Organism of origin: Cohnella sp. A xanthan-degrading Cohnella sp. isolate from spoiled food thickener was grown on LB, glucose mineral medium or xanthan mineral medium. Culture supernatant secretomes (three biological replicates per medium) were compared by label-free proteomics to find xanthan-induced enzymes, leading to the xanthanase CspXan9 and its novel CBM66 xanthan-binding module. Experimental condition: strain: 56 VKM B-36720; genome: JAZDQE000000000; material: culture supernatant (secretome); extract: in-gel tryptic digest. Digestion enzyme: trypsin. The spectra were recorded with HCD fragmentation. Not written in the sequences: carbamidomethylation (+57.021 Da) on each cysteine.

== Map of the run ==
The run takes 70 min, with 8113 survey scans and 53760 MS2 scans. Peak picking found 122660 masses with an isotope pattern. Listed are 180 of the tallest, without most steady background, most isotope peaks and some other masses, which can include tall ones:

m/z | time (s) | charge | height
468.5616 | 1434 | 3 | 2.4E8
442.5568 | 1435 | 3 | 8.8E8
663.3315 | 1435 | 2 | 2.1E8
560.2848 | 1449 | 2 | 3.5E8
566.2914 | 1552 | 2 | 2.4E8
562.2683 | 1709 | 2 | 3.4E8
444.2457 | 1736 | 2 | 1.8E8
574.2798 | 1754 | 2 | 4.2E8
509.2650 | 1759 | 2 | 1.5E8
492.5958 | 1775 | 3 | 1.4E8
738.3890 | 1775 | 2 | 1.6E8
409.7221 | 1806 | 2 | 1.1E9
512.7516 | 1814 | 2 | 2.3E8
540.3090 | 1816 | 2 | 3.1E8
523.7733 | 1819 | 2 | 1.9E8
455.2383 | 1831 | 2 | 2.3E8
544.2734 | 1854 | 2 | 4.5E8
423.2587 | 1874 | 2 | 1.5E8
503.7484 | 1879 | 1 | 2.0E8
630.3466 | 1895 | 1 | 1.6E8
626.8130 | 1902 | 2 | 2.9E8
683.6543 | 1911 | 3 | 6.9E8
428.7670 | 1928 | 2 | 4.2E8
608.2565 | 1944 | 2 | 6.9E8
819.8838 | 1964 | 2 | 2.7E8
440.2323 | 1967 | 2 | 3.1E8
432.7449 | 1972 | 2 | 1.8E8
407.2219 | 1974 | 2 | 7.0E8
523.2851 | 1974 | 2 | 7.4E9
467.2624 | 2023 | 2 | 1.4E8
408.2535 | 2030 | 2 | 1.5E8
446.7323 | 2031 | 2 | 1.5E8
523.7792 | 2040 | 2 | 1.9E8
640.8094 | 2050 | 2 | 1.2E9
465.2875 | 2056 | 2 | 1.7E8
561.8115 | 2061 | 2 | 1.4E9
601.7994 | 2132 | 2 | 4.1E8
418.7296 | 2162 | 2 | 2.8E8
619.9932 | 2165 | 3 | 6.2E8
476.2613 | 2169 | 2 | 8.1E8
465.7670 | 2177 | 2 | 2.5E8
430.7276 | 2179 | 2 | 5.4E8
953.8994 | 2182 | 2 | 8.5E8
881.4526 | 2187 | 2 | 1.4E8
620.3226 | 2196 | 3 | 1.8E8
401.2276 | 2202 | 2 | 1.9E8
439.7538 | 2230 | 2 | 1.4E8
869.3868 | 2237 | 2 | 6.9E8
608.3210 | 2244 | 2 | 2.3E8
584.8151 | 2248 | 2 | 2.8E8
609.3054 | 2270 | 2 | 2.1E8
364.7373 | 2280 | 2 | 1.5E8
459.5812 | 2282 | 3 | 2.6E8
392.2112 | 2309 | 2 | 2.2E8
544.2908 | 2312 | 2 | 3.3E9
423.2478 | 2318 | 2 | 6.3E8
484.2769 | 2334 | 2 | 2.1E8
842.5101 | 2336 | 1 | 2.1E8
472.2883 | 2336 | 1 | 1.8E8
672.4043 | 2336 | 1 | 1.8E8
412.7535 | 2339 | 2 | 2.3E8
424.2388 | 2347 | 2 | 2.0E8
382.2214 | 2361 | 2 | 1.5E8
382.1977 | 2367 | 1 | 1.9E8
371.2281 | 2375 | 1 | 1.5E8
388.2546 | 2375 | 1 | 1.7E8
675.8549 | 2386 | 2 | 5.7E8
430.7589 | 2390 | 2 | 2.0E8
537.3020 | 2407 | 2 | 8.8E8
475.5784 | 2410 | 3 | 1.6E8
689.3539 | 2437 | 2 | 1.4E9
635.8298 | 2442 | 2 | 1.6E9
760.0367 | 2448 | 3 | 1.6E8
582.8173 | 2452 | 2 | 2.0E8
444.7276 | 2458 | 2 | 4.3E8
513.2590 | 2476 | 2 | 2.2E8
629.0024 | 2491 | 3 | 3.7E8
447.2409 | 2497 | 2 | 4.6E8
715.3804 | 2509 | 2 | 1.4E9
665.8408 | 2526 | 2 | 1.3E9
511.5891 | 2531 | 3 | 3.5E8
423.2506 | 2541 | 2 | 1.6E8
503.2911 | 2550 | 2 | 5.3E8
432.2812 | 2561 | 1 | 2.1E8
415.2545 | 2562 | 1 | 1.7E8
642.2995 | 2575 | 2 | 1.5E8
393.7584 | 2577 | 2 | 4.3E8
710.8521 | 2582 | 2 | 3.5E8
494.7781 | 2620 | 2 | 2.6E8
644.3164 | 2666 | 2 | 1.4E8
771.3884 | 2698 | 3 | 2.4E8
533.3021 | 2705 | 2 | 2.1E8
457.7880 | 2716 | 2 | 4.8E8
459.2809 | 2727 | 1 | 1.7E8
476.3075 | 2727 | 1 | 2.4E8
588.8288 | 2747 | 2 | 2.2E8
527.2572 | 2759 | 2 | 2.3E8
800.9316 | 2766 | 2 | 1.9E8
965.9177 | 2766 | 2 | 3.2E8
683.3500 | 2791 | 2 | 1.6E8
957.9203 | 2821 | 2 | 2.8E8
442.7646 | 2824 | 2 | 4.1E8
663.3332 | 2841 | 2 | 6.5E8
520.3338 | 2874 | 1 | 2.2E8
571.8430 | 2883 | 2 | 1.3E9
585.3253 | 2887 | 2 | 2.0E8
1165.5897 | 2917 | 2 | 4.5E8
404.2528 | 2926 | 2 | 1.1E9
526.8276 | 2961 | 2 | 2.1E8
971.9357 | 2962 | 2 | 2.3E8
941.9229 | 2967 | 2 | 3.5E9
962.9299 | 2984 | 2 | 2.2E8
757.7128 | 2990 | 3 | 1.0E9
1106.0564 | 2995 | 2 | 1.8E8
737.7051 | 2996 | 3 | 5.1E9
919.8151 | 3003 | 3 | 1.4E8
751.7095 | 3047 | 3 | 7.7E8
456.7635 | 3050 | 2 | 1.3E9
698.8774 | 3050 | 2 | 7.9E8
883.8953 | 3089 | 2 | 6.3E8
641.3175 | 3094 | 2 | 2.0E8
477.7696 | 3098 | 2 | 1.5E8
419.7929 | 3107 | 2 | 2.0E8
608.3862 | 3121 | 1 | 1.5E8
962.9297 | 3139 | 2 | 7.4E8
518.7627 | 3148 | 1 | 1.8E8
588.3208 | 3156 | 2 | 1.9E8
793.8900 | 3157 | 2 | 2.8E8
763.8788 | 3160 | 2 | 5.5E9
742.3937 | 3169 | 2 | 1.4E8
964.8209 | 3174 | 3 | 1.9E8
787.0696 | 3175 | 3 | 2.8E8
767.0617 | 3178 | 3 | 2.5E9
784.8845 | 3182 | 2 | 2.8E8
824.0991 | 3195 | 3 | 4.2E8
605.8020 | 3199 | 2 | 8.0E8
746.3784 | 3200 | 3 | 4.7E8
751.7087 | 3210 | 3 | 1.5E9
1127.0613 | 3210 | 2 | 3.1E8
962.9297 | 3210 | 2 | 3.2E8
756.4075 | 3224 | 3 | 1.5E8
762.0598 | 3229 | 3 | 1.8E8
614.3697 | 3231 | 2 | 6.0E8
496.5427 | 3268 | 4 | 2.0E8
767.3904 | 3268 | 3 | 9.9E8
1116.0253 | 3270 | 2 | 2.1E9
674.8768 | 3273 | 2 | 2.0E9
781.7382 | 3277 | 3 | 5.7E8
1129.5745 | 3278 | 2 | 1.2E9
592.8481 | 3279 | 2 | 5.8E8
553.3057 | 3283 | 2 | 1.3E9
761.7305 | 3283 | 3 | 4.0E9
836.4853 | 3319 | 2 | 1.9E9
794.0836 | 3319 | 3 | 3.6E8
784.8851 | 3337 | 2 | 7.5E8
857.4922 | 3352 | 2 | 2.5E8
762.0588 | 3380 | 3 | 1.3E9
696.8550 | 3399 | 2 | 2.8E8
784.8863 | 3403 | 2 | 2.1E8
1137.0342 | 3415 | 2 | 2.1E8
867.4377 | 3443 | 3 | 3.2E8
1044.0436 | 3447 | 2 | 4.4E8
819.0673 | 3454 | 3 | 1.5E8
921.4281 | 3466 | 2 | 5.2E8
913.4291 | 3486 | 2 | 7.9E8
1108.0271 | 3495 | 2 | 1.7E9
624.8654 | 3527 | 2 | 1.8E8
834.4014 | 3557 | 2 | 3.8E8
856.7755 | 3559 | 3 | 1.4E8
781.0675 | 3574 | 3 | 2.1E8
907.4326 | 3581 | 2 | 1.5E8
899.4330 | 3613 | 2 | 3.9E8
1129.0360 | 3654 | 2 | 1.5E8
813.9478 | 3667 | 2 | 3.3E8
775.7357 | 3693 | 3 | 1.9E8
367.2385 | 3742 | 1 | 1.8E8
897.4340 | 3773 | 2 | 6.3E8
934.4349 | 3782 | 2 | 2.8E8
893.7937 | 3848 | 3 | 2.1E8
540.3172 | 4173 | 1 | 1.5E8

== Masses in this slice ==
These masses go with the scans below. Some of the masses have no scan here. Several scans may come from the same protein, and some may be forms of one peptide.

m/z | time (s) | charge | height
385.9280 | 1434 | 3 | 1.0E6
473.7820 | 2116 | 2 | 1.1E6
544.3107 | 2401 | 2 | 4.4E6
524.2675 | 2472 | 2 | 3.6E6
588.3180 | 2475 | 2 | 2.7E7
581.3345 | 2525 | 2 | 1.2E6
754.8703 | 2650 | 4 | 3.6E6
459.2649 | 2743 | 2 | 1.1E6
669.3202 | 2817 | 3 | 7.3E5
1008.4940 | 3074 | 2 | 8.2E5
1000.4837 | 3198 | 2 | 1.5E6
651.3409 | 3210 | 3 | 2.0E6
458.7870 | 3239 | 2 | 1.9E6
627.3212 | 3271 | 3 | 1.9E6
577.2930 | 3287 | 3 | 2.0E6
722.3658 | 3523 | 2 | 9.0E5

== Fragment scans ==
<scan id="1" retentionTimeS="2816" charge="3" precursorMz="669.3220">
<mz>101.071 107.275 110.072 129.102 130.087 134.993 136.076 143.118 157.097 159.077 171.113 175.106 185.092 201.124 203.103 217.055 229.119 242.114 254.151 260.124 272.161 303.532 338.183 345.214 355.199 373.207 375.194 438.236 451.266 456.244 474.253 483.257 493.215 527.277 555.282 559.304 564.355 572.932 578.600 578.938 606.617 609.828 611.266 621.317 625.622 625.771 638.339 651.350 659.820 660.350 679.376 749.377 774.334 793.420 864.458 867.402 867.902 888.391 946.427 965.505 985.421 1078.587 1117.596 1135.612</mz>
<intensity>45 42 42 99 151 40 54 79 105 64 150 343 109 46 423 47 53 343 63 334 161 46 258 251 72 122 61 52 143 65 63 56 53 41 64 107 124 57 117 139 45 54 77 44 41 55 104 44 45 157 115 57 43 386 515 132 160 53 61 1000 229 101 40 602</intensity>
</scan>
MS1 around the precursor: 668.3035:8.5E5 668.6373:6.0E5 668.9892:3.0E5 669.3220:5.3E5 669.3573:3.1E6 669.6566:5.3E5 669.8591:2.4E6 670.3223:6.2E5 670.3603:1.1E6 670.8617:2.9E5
Peak labels: y5 611.266 | y6 774.334 | y8 985.421 | y8++ 493.215 | y10++ 625.771 | y14++ 867.402 | y14+++ 578.600 | y16++ 946.427 | b2 171.113 | b3 272.161 | b10 1117.596 | b10++ 559.304 | b3-H2O 254.151 | a2 143.118 | imm Q 101.071 | imm H 110.072 | imm Y 136.076 | y14+++ isotope 578.938 | y14++ isotope 867.902
Plausible peptides:
1. LGTPCLIHQPNYSMMSR picked at isotope +1 (99%)
Protein: Aldo/keto reductase (KB449_29260, A0ABT6TQE8, Cohnella hashimotonis)

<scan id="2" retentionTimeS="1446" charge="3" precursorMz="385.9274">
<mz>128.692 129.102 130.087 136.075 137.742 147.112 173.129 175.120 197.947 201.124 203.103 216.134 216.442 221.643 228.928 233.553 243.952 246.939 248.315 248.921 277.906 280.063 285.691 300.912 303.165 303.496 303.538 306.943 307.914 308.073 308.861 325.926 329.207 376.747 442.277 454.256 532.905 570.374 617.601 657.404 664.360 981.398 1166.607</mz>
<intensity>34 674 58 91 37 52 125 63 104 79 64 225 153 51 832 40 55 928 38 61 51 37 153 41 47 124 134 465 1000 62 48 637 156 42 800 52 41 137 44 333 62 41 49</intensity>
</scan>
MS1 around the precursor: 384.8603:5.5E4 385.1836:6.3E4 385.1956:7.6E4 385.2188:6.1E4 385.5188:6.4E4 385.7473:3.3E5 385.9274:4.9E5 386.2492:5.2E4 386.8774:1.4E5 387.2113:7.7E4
Peak labels: -
Plausible peptides: no confident match

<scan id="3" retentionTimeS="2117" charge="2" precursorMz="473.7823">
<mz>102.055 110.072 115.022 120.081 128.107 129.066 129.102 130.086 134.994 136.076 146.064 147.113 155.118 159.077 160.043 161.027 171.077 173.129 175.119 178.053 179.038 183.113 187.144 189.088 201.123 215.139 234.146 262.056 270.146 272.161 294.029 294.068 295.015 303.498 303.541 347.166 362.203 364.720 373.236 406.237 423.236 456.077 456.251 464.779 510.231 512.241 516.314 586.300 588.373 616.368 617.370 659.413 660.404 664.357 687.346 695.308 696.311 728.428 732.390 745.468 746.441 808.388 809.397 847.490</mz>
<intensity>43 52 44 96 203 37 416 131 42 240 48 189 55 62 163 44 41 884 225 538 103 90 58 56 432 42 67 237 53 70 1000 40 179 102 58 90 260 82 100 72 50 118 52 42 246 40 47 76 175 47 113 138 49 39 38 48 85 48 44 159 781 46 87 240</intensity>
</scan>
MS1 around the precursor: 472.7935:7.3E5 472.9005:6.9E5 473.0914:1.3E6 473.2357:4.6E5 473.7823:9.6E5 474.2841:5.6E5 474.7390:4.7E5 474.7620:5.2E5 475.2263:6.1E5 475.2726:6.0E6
Peak labels: y1 147.113 | y2 234.146 | y4 362.203 | y6 588.373 | y7 659.413 | y8 746.441 | y9 847.490 | b2 201.123 | y1-H2O 129.102 | y1-NH3 130.086 | y8-H2O 728.428 | y8-H2O++ 364.720 | b2-H2O 183.113 | b3-H2O 270.146 | a2 173.129 | precursor-H2O++ 464.779 | internal-SAL 272.161
Plausible peptides:
1. VTSALIGASK (95%)
Protein: Aldo/keto reductase (KB449_29260, A0ABT6TQE8, Cohnella hashimotonis)

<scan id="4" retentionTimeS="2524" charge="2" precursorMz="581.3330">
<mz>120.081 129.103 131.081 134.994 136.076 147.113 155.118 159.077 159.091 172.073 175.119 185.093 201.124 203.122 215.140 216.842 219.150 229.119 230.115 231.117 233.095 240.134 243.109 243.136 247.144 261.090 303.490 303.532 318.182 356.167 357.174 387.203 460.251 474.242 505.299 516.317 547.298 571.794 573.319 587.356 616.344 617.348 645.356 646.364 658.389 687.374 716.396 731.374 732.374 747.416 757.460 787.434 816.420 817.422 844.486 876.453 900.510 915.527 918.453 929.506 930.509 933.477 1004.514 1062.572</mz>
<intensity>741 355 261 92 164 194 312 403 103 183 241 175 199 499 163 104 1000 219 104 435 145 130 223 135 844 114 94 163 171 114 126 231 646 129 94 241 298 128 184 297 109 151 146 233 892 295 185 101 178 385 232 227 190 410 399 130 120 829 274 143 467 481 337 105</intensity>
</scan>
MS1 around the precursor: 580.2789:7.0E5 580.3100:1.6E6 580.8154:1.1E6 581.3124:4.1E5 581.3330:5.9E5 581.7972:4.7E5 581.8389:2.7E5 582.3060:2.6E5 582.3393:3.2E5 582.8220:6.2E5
Peak labels: y1 147.113 | y6 516.317 | y7 587.356 | y8 658.389 | y9 757.460 | y10 844.486 | y11 915.527 | b2 247.144 | b3 318.182 | b7 646.364 | b10 817.422 | y1-H2O 129.103 | b4-H2O 387.203 | a2 219.150 | internal-GGG 172.073 | internal-AGGG 243.109 | imm F 120.081
Plausible peptides:
1. VFASVAAGGGVVK (90%)
Protein: Aspartate--tRNA ligase (aspS, A0ABT6TDL2, Cohnella hashimotonis)

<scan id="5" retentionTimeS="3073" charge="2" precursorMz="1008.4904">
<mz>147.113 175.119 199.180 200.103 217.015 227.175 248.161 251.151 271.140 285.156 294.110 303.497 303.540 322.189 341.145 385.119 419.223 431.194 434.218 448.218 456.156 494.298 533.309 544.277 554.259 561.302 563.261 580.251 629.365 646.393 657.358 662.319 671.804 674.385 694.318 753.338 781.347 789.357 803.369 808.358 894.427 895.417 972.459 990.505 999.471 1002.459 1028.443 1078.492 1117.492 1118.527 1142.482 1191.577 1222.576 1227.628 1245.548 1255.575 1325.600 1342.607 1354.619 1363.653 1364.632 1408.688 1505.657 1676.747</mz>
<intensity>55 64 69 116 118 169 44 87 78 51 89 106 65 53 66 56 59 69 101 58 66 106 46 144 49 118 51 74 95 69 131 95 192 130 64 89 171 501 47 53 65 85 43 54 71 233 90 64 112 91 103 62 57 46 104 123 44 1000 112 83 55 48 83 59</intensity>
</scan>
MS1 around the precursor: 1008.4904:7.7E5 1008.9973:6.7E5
Peak labels: y1 175.119 | y6 580.251 | y8 808.358 | y10 1028.443 | y11 1142.482 | y12 1255.575 | b2 200.103 | b3 271.140 | b6 662.319 | y11-CH4SO 1078.492 | b11-NH3 1191.577 | precursor-H2O++ 999.471
Plausible peptides:
1. AQAYDIVLNGYEVGGGSM[+15.9949]R (90%)
Protein: Aspartate--tRNA ligase (aspS, A0ABT6TDL2, Cohnella hashimotonis)

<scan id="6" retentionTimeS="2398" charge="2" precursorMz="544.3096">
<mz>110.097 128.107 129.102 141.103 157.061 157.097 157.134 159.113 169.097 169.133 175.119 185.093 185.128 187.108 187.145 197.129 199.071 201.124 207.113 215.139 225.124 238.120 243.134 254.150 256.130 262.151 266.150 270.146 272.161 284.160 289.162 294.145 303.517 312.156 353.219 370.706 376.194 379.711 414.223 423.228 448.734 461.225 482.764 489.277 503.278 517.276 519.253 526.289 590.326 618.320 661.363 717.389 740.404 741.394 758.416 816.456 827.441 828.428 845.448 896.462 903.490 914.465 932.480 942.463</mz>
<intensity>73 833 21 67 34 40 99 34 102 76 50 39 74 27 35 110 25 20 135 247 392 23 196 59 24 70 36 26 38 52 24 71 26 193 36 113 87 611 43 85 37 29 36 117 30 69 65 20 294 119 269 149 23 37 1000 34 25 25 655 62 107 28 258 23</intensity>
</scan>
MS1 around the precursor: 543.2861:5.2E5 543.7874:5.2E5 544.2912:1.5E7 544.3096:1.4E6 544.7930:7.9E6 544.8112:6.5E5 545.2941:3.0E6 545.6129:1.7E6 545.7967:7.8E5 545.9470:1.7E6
Peak labels: y1 175.119 | y2 289.162 | y4 519.253 | y5 618.320 | y6 717.389 | y7 816.456 | y8 903.490 | b2 185.128 | b3 272.161 | b3-H2O 254.150 | b4-H2O 353.219 | a2 157.134
Plausible peptides:
1. ALSVVVTENR (90%)
Protein: WxL domain-containing protein (KB449_30450, A0ABT6TR17, Cohnella hashimotonis)

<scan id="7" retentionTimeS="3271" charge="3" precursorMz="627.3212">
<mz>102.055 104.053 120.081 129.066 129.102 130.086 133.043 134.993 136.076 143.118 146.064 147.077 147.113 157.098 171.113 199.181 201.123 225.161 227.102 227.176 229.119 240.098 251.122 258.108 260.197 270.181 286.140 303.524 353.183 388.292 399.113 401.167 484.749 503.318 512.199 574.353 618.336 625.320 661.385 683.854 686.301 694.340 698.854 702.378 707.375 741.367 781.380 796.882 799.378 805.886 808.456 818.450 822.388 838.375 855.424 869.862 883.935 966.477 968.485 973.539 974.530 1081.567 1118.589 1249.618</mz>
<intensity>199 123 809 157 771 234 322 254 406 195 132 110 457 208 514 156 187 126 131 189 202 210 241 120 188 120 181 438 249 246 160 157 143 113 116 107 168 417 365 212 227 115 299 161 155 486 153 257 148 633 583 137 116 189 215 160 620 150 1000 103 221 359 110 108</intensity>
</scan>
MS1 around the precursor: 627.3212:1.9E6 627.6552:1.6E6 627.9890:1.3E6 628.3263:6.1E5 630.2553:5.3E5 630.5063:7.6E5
Peak labels: y1 147.113 | y2 260.197 | y3 388.292 | y4 503.318 | y5 574.353 | y6 661.385 | y7 808.456 | y8 968.485 | y8++ 484.749 | y9 1081.567 | y12++ 683.854 | y13++ 741.367 | y14++ 805.886 | y15++ 855.424 | y16++ 883.935 | b2 171.113 | b3 270.181 | b7 686.301 | b8 799.378 | y1-H2O 129.102 | y1-NH3 130.086 | y14-H2O++ 796.882 | b8-H2O 781.380 | a2 143.118 | internal-GV 157.098 | internal-LL-CO 199.181 | internal-VE-CO 201.123 | internal-LL 227.176 | internal-VE 229.119 | internal-GVE 286.140 | internal-GVED 401.167 | imm E 102.055 | imm F 120.081 | imm C(cam) 133.043
Plausible peptides:
1. LGVEDGDLLCFSADKLK (99%)
Protein: Aspartate--tRNA ligase (aspS, A0ABT6TDL2, Cohnella hashimotonis)

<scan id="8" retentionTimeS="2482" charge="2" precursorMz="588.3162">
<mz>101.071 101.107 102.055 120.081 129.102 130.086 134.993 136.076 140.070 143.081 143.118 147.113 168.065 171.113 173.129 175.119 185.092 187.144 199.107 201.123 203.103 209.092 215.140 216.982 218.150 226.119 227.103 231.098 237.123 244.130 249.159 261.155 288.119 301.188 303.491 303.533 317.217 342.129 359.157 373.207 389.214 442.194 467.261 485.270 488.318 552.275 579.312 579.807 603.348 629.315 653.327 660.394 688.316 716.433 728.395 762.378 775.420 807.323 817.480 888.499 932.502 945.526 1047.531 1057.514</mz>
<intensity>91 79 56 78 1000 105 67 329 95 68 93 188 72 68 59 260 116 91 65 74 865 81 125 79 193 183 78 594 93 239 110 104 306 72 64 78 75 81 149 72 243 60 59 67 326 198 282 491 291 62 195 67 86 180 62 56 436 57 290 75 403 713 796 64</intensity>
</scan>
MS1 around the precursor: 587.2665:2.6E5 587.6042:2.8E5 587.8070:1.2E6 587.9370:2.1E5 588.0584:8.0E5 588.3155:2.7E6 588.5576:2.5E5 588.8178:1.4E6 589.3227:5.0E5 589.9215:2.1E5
Peak labels: y1 147.113 | y2 218.150 | y3 317.217 | y6 660.394 | y7 775.420 | y8 888.499 | y9 945.526 | b2 231.098 | b3 288.119 | y1-H2O 129.102 | y1-NH3 130.086 | y2-NH3 201.123 | a2 203.103 | precursor-H2O++ 579.312 | imm K 101.107 | imm E 102.055
Plausible peptides:
1. SE[+14.0157]GIDETLVAK (85%)
Protein: Aldo/keto reductase (KB449_29260, A0ABT6TQE8, Cohnella hashimotonis)

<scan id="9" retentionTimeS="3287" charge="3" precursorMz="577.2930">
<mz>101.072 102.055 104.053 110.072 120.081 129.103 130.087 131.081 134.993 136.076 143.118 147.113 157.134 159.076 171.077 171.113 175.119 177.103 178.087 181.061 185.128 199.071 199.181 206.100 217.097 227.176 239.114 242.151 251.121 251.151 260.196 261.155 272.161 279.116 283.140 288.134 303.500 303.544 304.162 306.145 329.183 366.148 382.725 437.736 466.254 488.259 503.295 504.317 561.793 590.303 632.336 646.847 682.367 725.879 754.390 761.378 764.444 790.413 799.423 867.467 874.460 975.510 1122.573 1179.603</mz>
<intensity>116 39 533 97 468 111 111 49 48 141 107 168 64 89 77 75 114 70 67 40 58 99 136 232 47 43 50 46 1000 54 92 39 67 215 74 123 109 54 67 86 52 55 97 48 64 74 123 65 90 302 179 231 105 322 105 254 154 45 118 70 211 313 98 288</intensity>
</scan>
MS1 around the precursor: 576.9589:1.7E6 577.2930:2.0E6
Peak labels: y1 175.119 | y2 304.162 | y4 503.295 | y5 632.336 | y6 761.378 | y7 874.460 | y7++ 437.736 | y8 975.510 | y8++ 488.259 | y9 1122.573 | y9++ 561.793 | y10 1179.603 | y10++ 590.303 | y11++ 646.847 | y12++ 682.367 | y13++ 725.879 | y14++ 799.423 | b2 279.116 | b3 366.148 | y14-H2O++ 790.413 | a2 251.121 | internal-SA-CO 131.081 | internal-LG-CO 143.118 | internal-AL-CO 157.134 | internal-SA 159.076 | internal-LG 171.113 | internal-AL 185.128 | internal-ALG 242.151 | internal-SAL 272.161 | internal-FSA-H2O 288.134 | internal-FSA 306.145 | internal-EAK 329.183 | imm E 102.055 | imm M 104.053 | imm F 120.081
Plausible peptides:
1. MFSALGFTLEEAKER picked at isotope +1 (99%)
Protein: Aspartate--tRNA ligase (aspS, A0ABT6TDL2, Cohnella hashimotonis)

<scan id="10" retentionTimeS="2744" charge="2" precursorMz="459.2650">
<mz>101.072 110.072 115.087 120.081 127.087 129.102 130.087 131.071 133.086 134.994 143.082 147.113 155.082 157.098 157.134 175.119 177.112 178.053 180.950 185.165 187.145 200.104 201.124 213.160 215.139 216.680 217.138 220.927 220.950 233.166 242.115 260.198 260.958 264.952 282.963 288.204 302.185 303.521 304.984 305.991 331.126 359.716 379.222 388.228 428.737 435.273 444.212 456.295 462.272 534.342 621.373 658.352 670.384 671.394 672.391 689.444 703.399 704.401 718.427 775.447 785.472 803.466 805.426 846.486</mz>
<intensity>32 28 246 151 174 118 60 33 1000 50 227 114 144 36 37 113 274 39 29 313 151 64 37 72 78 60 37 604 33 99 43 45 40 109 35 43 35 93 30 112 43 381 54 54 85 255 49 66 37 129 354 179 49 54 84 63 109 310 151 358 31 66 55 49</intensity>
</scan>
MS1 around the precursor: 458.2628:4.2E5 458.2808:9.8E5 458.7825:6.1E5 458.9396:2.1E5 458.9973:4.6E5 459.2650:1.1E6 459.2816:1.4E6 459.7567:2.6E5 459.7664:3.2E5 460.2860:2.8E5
Peak labels: y1 175.119 | y2 288.204 | y3 435.273 | y4 534.342 | y5 621.373 | y6 718.427 | y6++ 359.716 | y7 775.447 | y7++ 388.228 | y8 846.486 | b2 143.082 | b3 200.104 | y5-H2O++ 302.185 | y7-H2O++ 379.222 | a2 115.087 | internal-GPS 242.115 | imm F 120.081
Plausible peptides:
1. AAGPSVFLR (99%)
Protein: Aldo/keto reductase (KB449_29260, A0ABT6TQE8, Cohnella hashimotonis)

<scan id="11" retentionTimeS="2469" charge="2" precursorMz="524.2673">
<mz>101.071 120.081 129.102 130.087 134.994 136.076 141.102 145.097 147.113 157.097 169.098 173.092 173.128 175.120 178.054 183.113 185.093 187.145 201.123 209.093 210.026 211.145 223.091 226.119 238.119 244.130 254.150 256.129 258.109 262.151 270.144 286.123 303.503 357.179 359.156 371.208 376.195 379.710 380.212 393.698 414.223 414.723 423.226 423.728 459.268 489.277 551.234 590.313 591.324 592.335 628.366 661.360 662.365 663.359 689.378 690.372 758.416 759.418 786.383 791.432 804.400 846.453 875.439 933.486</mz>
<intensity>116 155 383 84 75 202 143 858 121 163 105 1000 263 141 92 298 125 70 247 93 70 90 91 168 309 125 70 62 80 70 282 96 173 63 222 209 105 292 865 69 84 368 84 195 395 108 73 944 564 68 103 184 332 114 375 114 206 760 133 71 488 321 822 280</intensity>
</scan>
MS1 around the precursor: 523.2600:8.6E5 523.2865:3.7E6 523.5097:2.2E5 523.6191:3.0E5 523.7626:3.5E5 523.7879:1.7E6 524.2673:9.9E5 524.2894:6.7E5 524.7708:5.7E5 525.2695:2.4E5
Peak labels: y1 175.120 | y4 459.268 | y5 590.313 | y6 689.378 | y7 804.400 | y8 875.439 | b2 173.092 | b3 244.130 | b4 359.156 | y7-H2O++ 393.698 | b3-H2O 226.119 | a2 145.097 | internal-AAD 258.109 | internal-AADV 357.179
Plausible peptides:
1. TAADVMGNLR (99%)
Protein: Aspartate--tRNA ligase (aspS, A0ABT6TDL2, Cohnella hashimotonis)
Probable second peptide in the scan: LSSPATLNSR (2+, m/z 523.29): b2 201.123 | y2 262.151 | y3 376.195 | y4 489.277 | y6 661.360 | y7 758.416

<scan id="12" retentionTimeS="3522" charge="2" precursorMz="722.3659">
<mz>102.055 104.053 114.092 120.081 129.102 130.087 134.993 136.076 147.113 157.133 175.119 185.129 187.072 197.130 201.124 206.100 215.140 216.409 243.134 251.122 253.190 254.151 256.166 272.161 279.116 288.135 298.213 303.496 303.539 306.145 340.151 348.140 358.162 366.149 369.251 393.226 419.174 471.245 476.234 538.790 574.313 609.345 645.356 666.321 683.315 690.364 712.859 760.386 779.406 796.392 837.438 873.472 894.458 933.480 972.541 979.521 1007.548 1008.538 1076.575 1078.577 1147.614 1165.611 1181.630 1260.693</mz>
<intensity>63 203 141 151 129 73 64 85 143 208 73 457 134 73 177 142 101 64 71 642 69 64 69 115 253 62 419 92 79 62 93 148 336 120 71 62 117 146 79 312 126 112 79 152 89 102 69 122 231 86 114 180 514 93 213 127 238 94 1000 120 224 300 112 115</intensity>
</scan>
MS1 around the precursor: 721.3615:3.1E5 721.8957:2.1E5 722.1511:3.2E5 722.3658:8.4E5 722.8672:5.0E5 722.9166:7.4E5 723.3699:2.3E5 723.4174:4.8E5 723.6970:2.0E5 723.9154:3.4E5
Peak labels: y1 147.113 | y4 476.234 | y6 690.364 | y7 837.438 | y8 894.458 | y9 1007.548 | y10 1078.577 | y11 1165.611 | b2 279.116 | b3 366.149 | y1-H2O 129.102 | y1-NH3 130.087 | y2-NH3 201.124 | b3-H2O 348.140 | b4-H2O 419.174 | a2 251.122 | internal-SAL-H2O 254.151 | internal-SAL 272.161 | internal-FSA-H2O 288.135 | internal-FSA 306.145 | imm E 102.055 | imm M 104.053 | imm F 120.081
Plausible peptides:
1. MFSALGFTLEEAK (99%)
Protein: Aspartate--tRNA ligase (aspS, A0ABT6TDL2, Cohnella hashimotonis)
Probable second peptide in the scan: AIIAPSILSADFAR (2+, m/z 722.92): y1 175.119 | b2 185.129 | b3 298.213 | b4 369.251 | y3 393.226 | y6 666.321 | y7 779.406 | y9 979.521 | y10 1076.575 | y11 1147.614 | y12 1260.693

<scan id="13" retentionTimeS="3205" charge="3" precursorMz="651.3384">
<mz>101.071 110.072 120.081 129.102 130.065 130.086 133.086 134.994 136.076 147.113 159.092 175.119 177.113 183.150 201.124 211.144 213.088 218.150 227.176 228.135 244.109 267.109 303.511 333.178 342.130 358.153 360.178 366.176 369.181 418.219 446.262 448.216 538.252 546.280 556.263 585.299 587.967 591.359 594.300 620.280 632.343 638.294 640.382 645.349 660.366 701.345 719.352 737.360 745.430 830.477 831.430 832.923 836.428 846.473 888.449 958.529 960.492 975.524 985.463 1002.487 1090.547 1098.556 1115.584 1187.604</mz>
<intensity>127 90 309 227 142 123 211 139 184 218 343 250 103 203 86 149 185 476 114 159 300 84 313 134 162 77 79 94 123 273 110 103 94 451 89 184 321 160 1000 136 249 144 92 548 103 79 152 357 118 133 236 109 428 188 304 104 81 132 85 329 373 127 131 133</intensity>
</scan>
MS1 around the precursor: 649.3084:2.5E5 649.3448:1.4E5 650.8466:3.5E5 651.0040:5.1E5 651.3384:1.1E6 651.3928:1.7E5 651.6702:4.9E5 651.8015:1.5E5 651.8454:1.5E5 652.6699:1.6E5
Peak labels: y1 175.119 | y3 418.219 | y4 546.280 | y5 645.349 | y6 831.430 | y7 888.449 | y8 1002.487 | y9 1115.584 | b2 267.109 | b3 366.176 | b6 638.294 | b7 737.360 | b7++ 369.181 | b8 836.428 | y8-NH3 985.463 | y9-NH3 1098.556 | b6-H2O 620.280 | b7-H2O 719.352 | b7-H2O++ 360.178 | internal-NGW 358.153 | imm Q 101.071 | imm H 110.072 | imm W 159.092
Plausible peptides:
1. EHVGQSVVLNGWVQGWR picked at isotope +1 (98%)
Protein: Aspartate--tRNA ligase (aspS, A0ABT6TDL2, Cohnella hashimotonis)

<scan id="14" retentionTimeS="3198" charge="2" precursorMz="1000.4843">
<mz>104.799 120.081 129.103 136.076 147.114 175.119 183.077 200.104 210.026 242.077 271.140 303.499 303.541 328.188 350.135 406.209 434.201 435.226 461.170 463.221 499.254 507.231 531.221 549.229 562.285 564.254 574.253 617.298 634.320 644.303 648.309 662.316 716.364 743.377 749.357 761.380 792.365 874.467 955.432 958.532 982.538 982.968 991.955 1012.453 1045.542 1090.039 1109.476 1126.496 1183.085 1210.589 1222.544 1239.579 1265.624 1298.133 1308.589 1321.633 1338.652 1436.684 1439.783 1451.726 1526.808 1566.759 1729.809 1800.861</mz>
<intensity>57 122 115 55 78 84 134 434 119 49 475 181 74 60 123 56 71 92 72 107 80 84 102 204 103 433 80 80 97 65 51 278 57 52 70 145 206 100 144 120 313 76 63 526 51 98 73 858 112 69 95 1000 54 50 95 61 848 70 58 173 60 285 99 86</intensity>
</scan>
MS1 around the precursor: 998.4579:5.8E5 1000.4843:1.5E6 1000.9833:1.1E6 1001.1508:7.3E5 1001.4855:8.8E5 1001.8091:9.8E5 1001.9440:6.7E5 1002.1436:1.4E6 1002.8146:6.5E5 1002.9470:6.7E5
Compared with scan 5, the neutral mass is about 16.01 Da lighter. Recurring here: scan 5's b2, b3, b6 and y1. Moved by the same mass: scan 5's y10 to 1012.453, y12 to 1239.579.
Peak labels: y1 175.119 | y5 507.231 | y6 564.254 | y8 792.365 | y9 955.432 | y10 1012.453 | y11 1126.496 | y12 1239.579 | y13 1338.652 | y14 1451.726 | y15 1566.759 | y16 1729.809 | y17 1800.861 | b2 200.104 | b3 271.140 | b4 434.201 | b5 549.229 | b6 662.316 | b7 761.380 | b8 874.467 | b10 1045.542 | y11-NH3 1109.476 | y12-NH3 1222.544 | y13-NH3 1321.633 | b2-NH3 183.077 | b5-H2O 531.221 | b6-H2O 644.303 | b7-H2O 743.377 | a4 406.209 | a6 634.320 | precursor-NH3++ 991.955 | internal-DIV 328.188 | internal-AYD 350.135 | internal-AYDI 463.221 | imm Y 136.076
Plausible peptides:
1. AQAYDIVLNGYEVGGGSMR (99%)
Protein: Aspartate--tRNA ligase (aspS, A0ABT6TDL2, Cohnella hashimotonis)

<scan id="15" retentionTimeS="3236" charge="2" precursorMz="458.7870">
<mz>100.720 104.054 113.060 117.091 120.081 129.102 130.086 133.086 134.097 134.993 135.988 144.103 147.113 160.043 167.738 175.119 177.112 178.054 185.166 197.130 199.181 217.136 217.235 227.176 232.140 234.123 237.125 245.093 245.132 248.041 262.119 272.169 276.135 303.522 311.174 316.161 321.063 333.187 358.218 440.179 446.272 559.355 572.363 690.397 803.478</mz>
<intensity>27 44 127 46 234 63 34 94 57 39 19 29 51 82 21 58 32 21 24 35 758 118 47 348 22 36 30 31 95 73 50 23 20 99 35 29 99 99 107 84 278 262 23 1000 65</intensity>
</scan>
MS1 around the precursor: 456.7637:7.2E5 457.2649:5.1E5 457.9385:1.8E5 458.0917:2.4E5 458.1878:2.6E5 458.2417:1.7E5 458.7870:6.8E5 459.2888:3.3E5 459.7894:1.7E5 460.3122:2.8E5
Peak labels: y1 175.119 | y2 232.140 | y3 333.187 | y4 446.272 | y5 559.355 | y6 690.397 | y7 803.478 | b2 227.176 | b3 358.218 | y3-NH3 316.161 | a2 199.181 | internal-IM-CO 217.136 | internal-IM 245.132 | imm M 104.054
Plausible peptides:
1. LIMLLTGR (99%)
Protein: Aspartate--tRNA ligase (aspS, A0ABT6TDL2, Cohnella hashimotonis)

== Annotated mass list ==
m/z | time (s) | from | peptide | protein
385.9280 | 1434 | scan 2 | unlabelled | -
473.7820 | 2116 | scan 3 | VTSALIGASK | Aldo/keto reductase (A0ABT6TQE8)
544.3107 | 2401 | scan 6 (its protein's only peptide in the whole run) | ALSVVVTENR | WxL domain-containing protein (A0ABT6TR17) (rests on one peptide)
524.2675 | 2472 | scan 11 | TAADVMGNLR | aspS
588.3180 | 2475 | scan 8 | SE[+14.0157]GIDETLVAK | Aldo/keto reductase (A0ABT6TQE8)
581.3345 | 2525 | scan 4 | VFASVAAGGGVVK | aspS
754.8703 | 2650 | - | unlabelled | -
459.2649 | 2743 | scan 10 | AAGPSVFLR | Aldo/keto reductase (A0ABT6TQE8)
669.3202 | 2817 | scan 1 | LGTPCLIHQPNYSMMSR picked at isotope +1 | Aldo/keto reductase (A0ABT6TQE8)
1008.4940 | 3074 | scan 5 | AQAYDIVLNGYEVGGGSM[+15.9949]R | aspS
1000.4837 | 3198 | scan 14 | AQAYDIVLNGYEVGGGSMR | aspS
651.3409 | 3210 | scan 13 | EHVGQSVVLNGWVQGWR picked at isotope +1 | aspS
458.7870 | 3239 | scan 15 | LIMLLTGR | aspS
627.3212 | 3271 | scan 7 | LGVEDGDLLCFSADKLK | aspS
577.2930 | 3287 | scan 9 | MFSALGFTLEEAKER picked at isotope +1 | aspS
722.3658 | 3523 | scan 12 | MFSALGFTLEEAK | aspS

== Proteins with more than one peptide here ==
- Scans 1, 3, 8 and 10: 4 peptides of Aldo/keto reductase (KB449_29260, A0ABT6TQE8, Cohnella hashimotonis). These scans cover residues 185-201, 243-262 and 291-300 of its 329 residues.
- Scans 4, 5, 7, 9, 11, 12, 13, 14 and 15: 8 peptides of Aspartate--tRNA ligase (aspS, A0ABT6TDL2, Cohnella hashimotonis). These scans cover residues 13-29, 311-323, 383-409, 471-489, 499-513 and 538-545 of its 615 residues.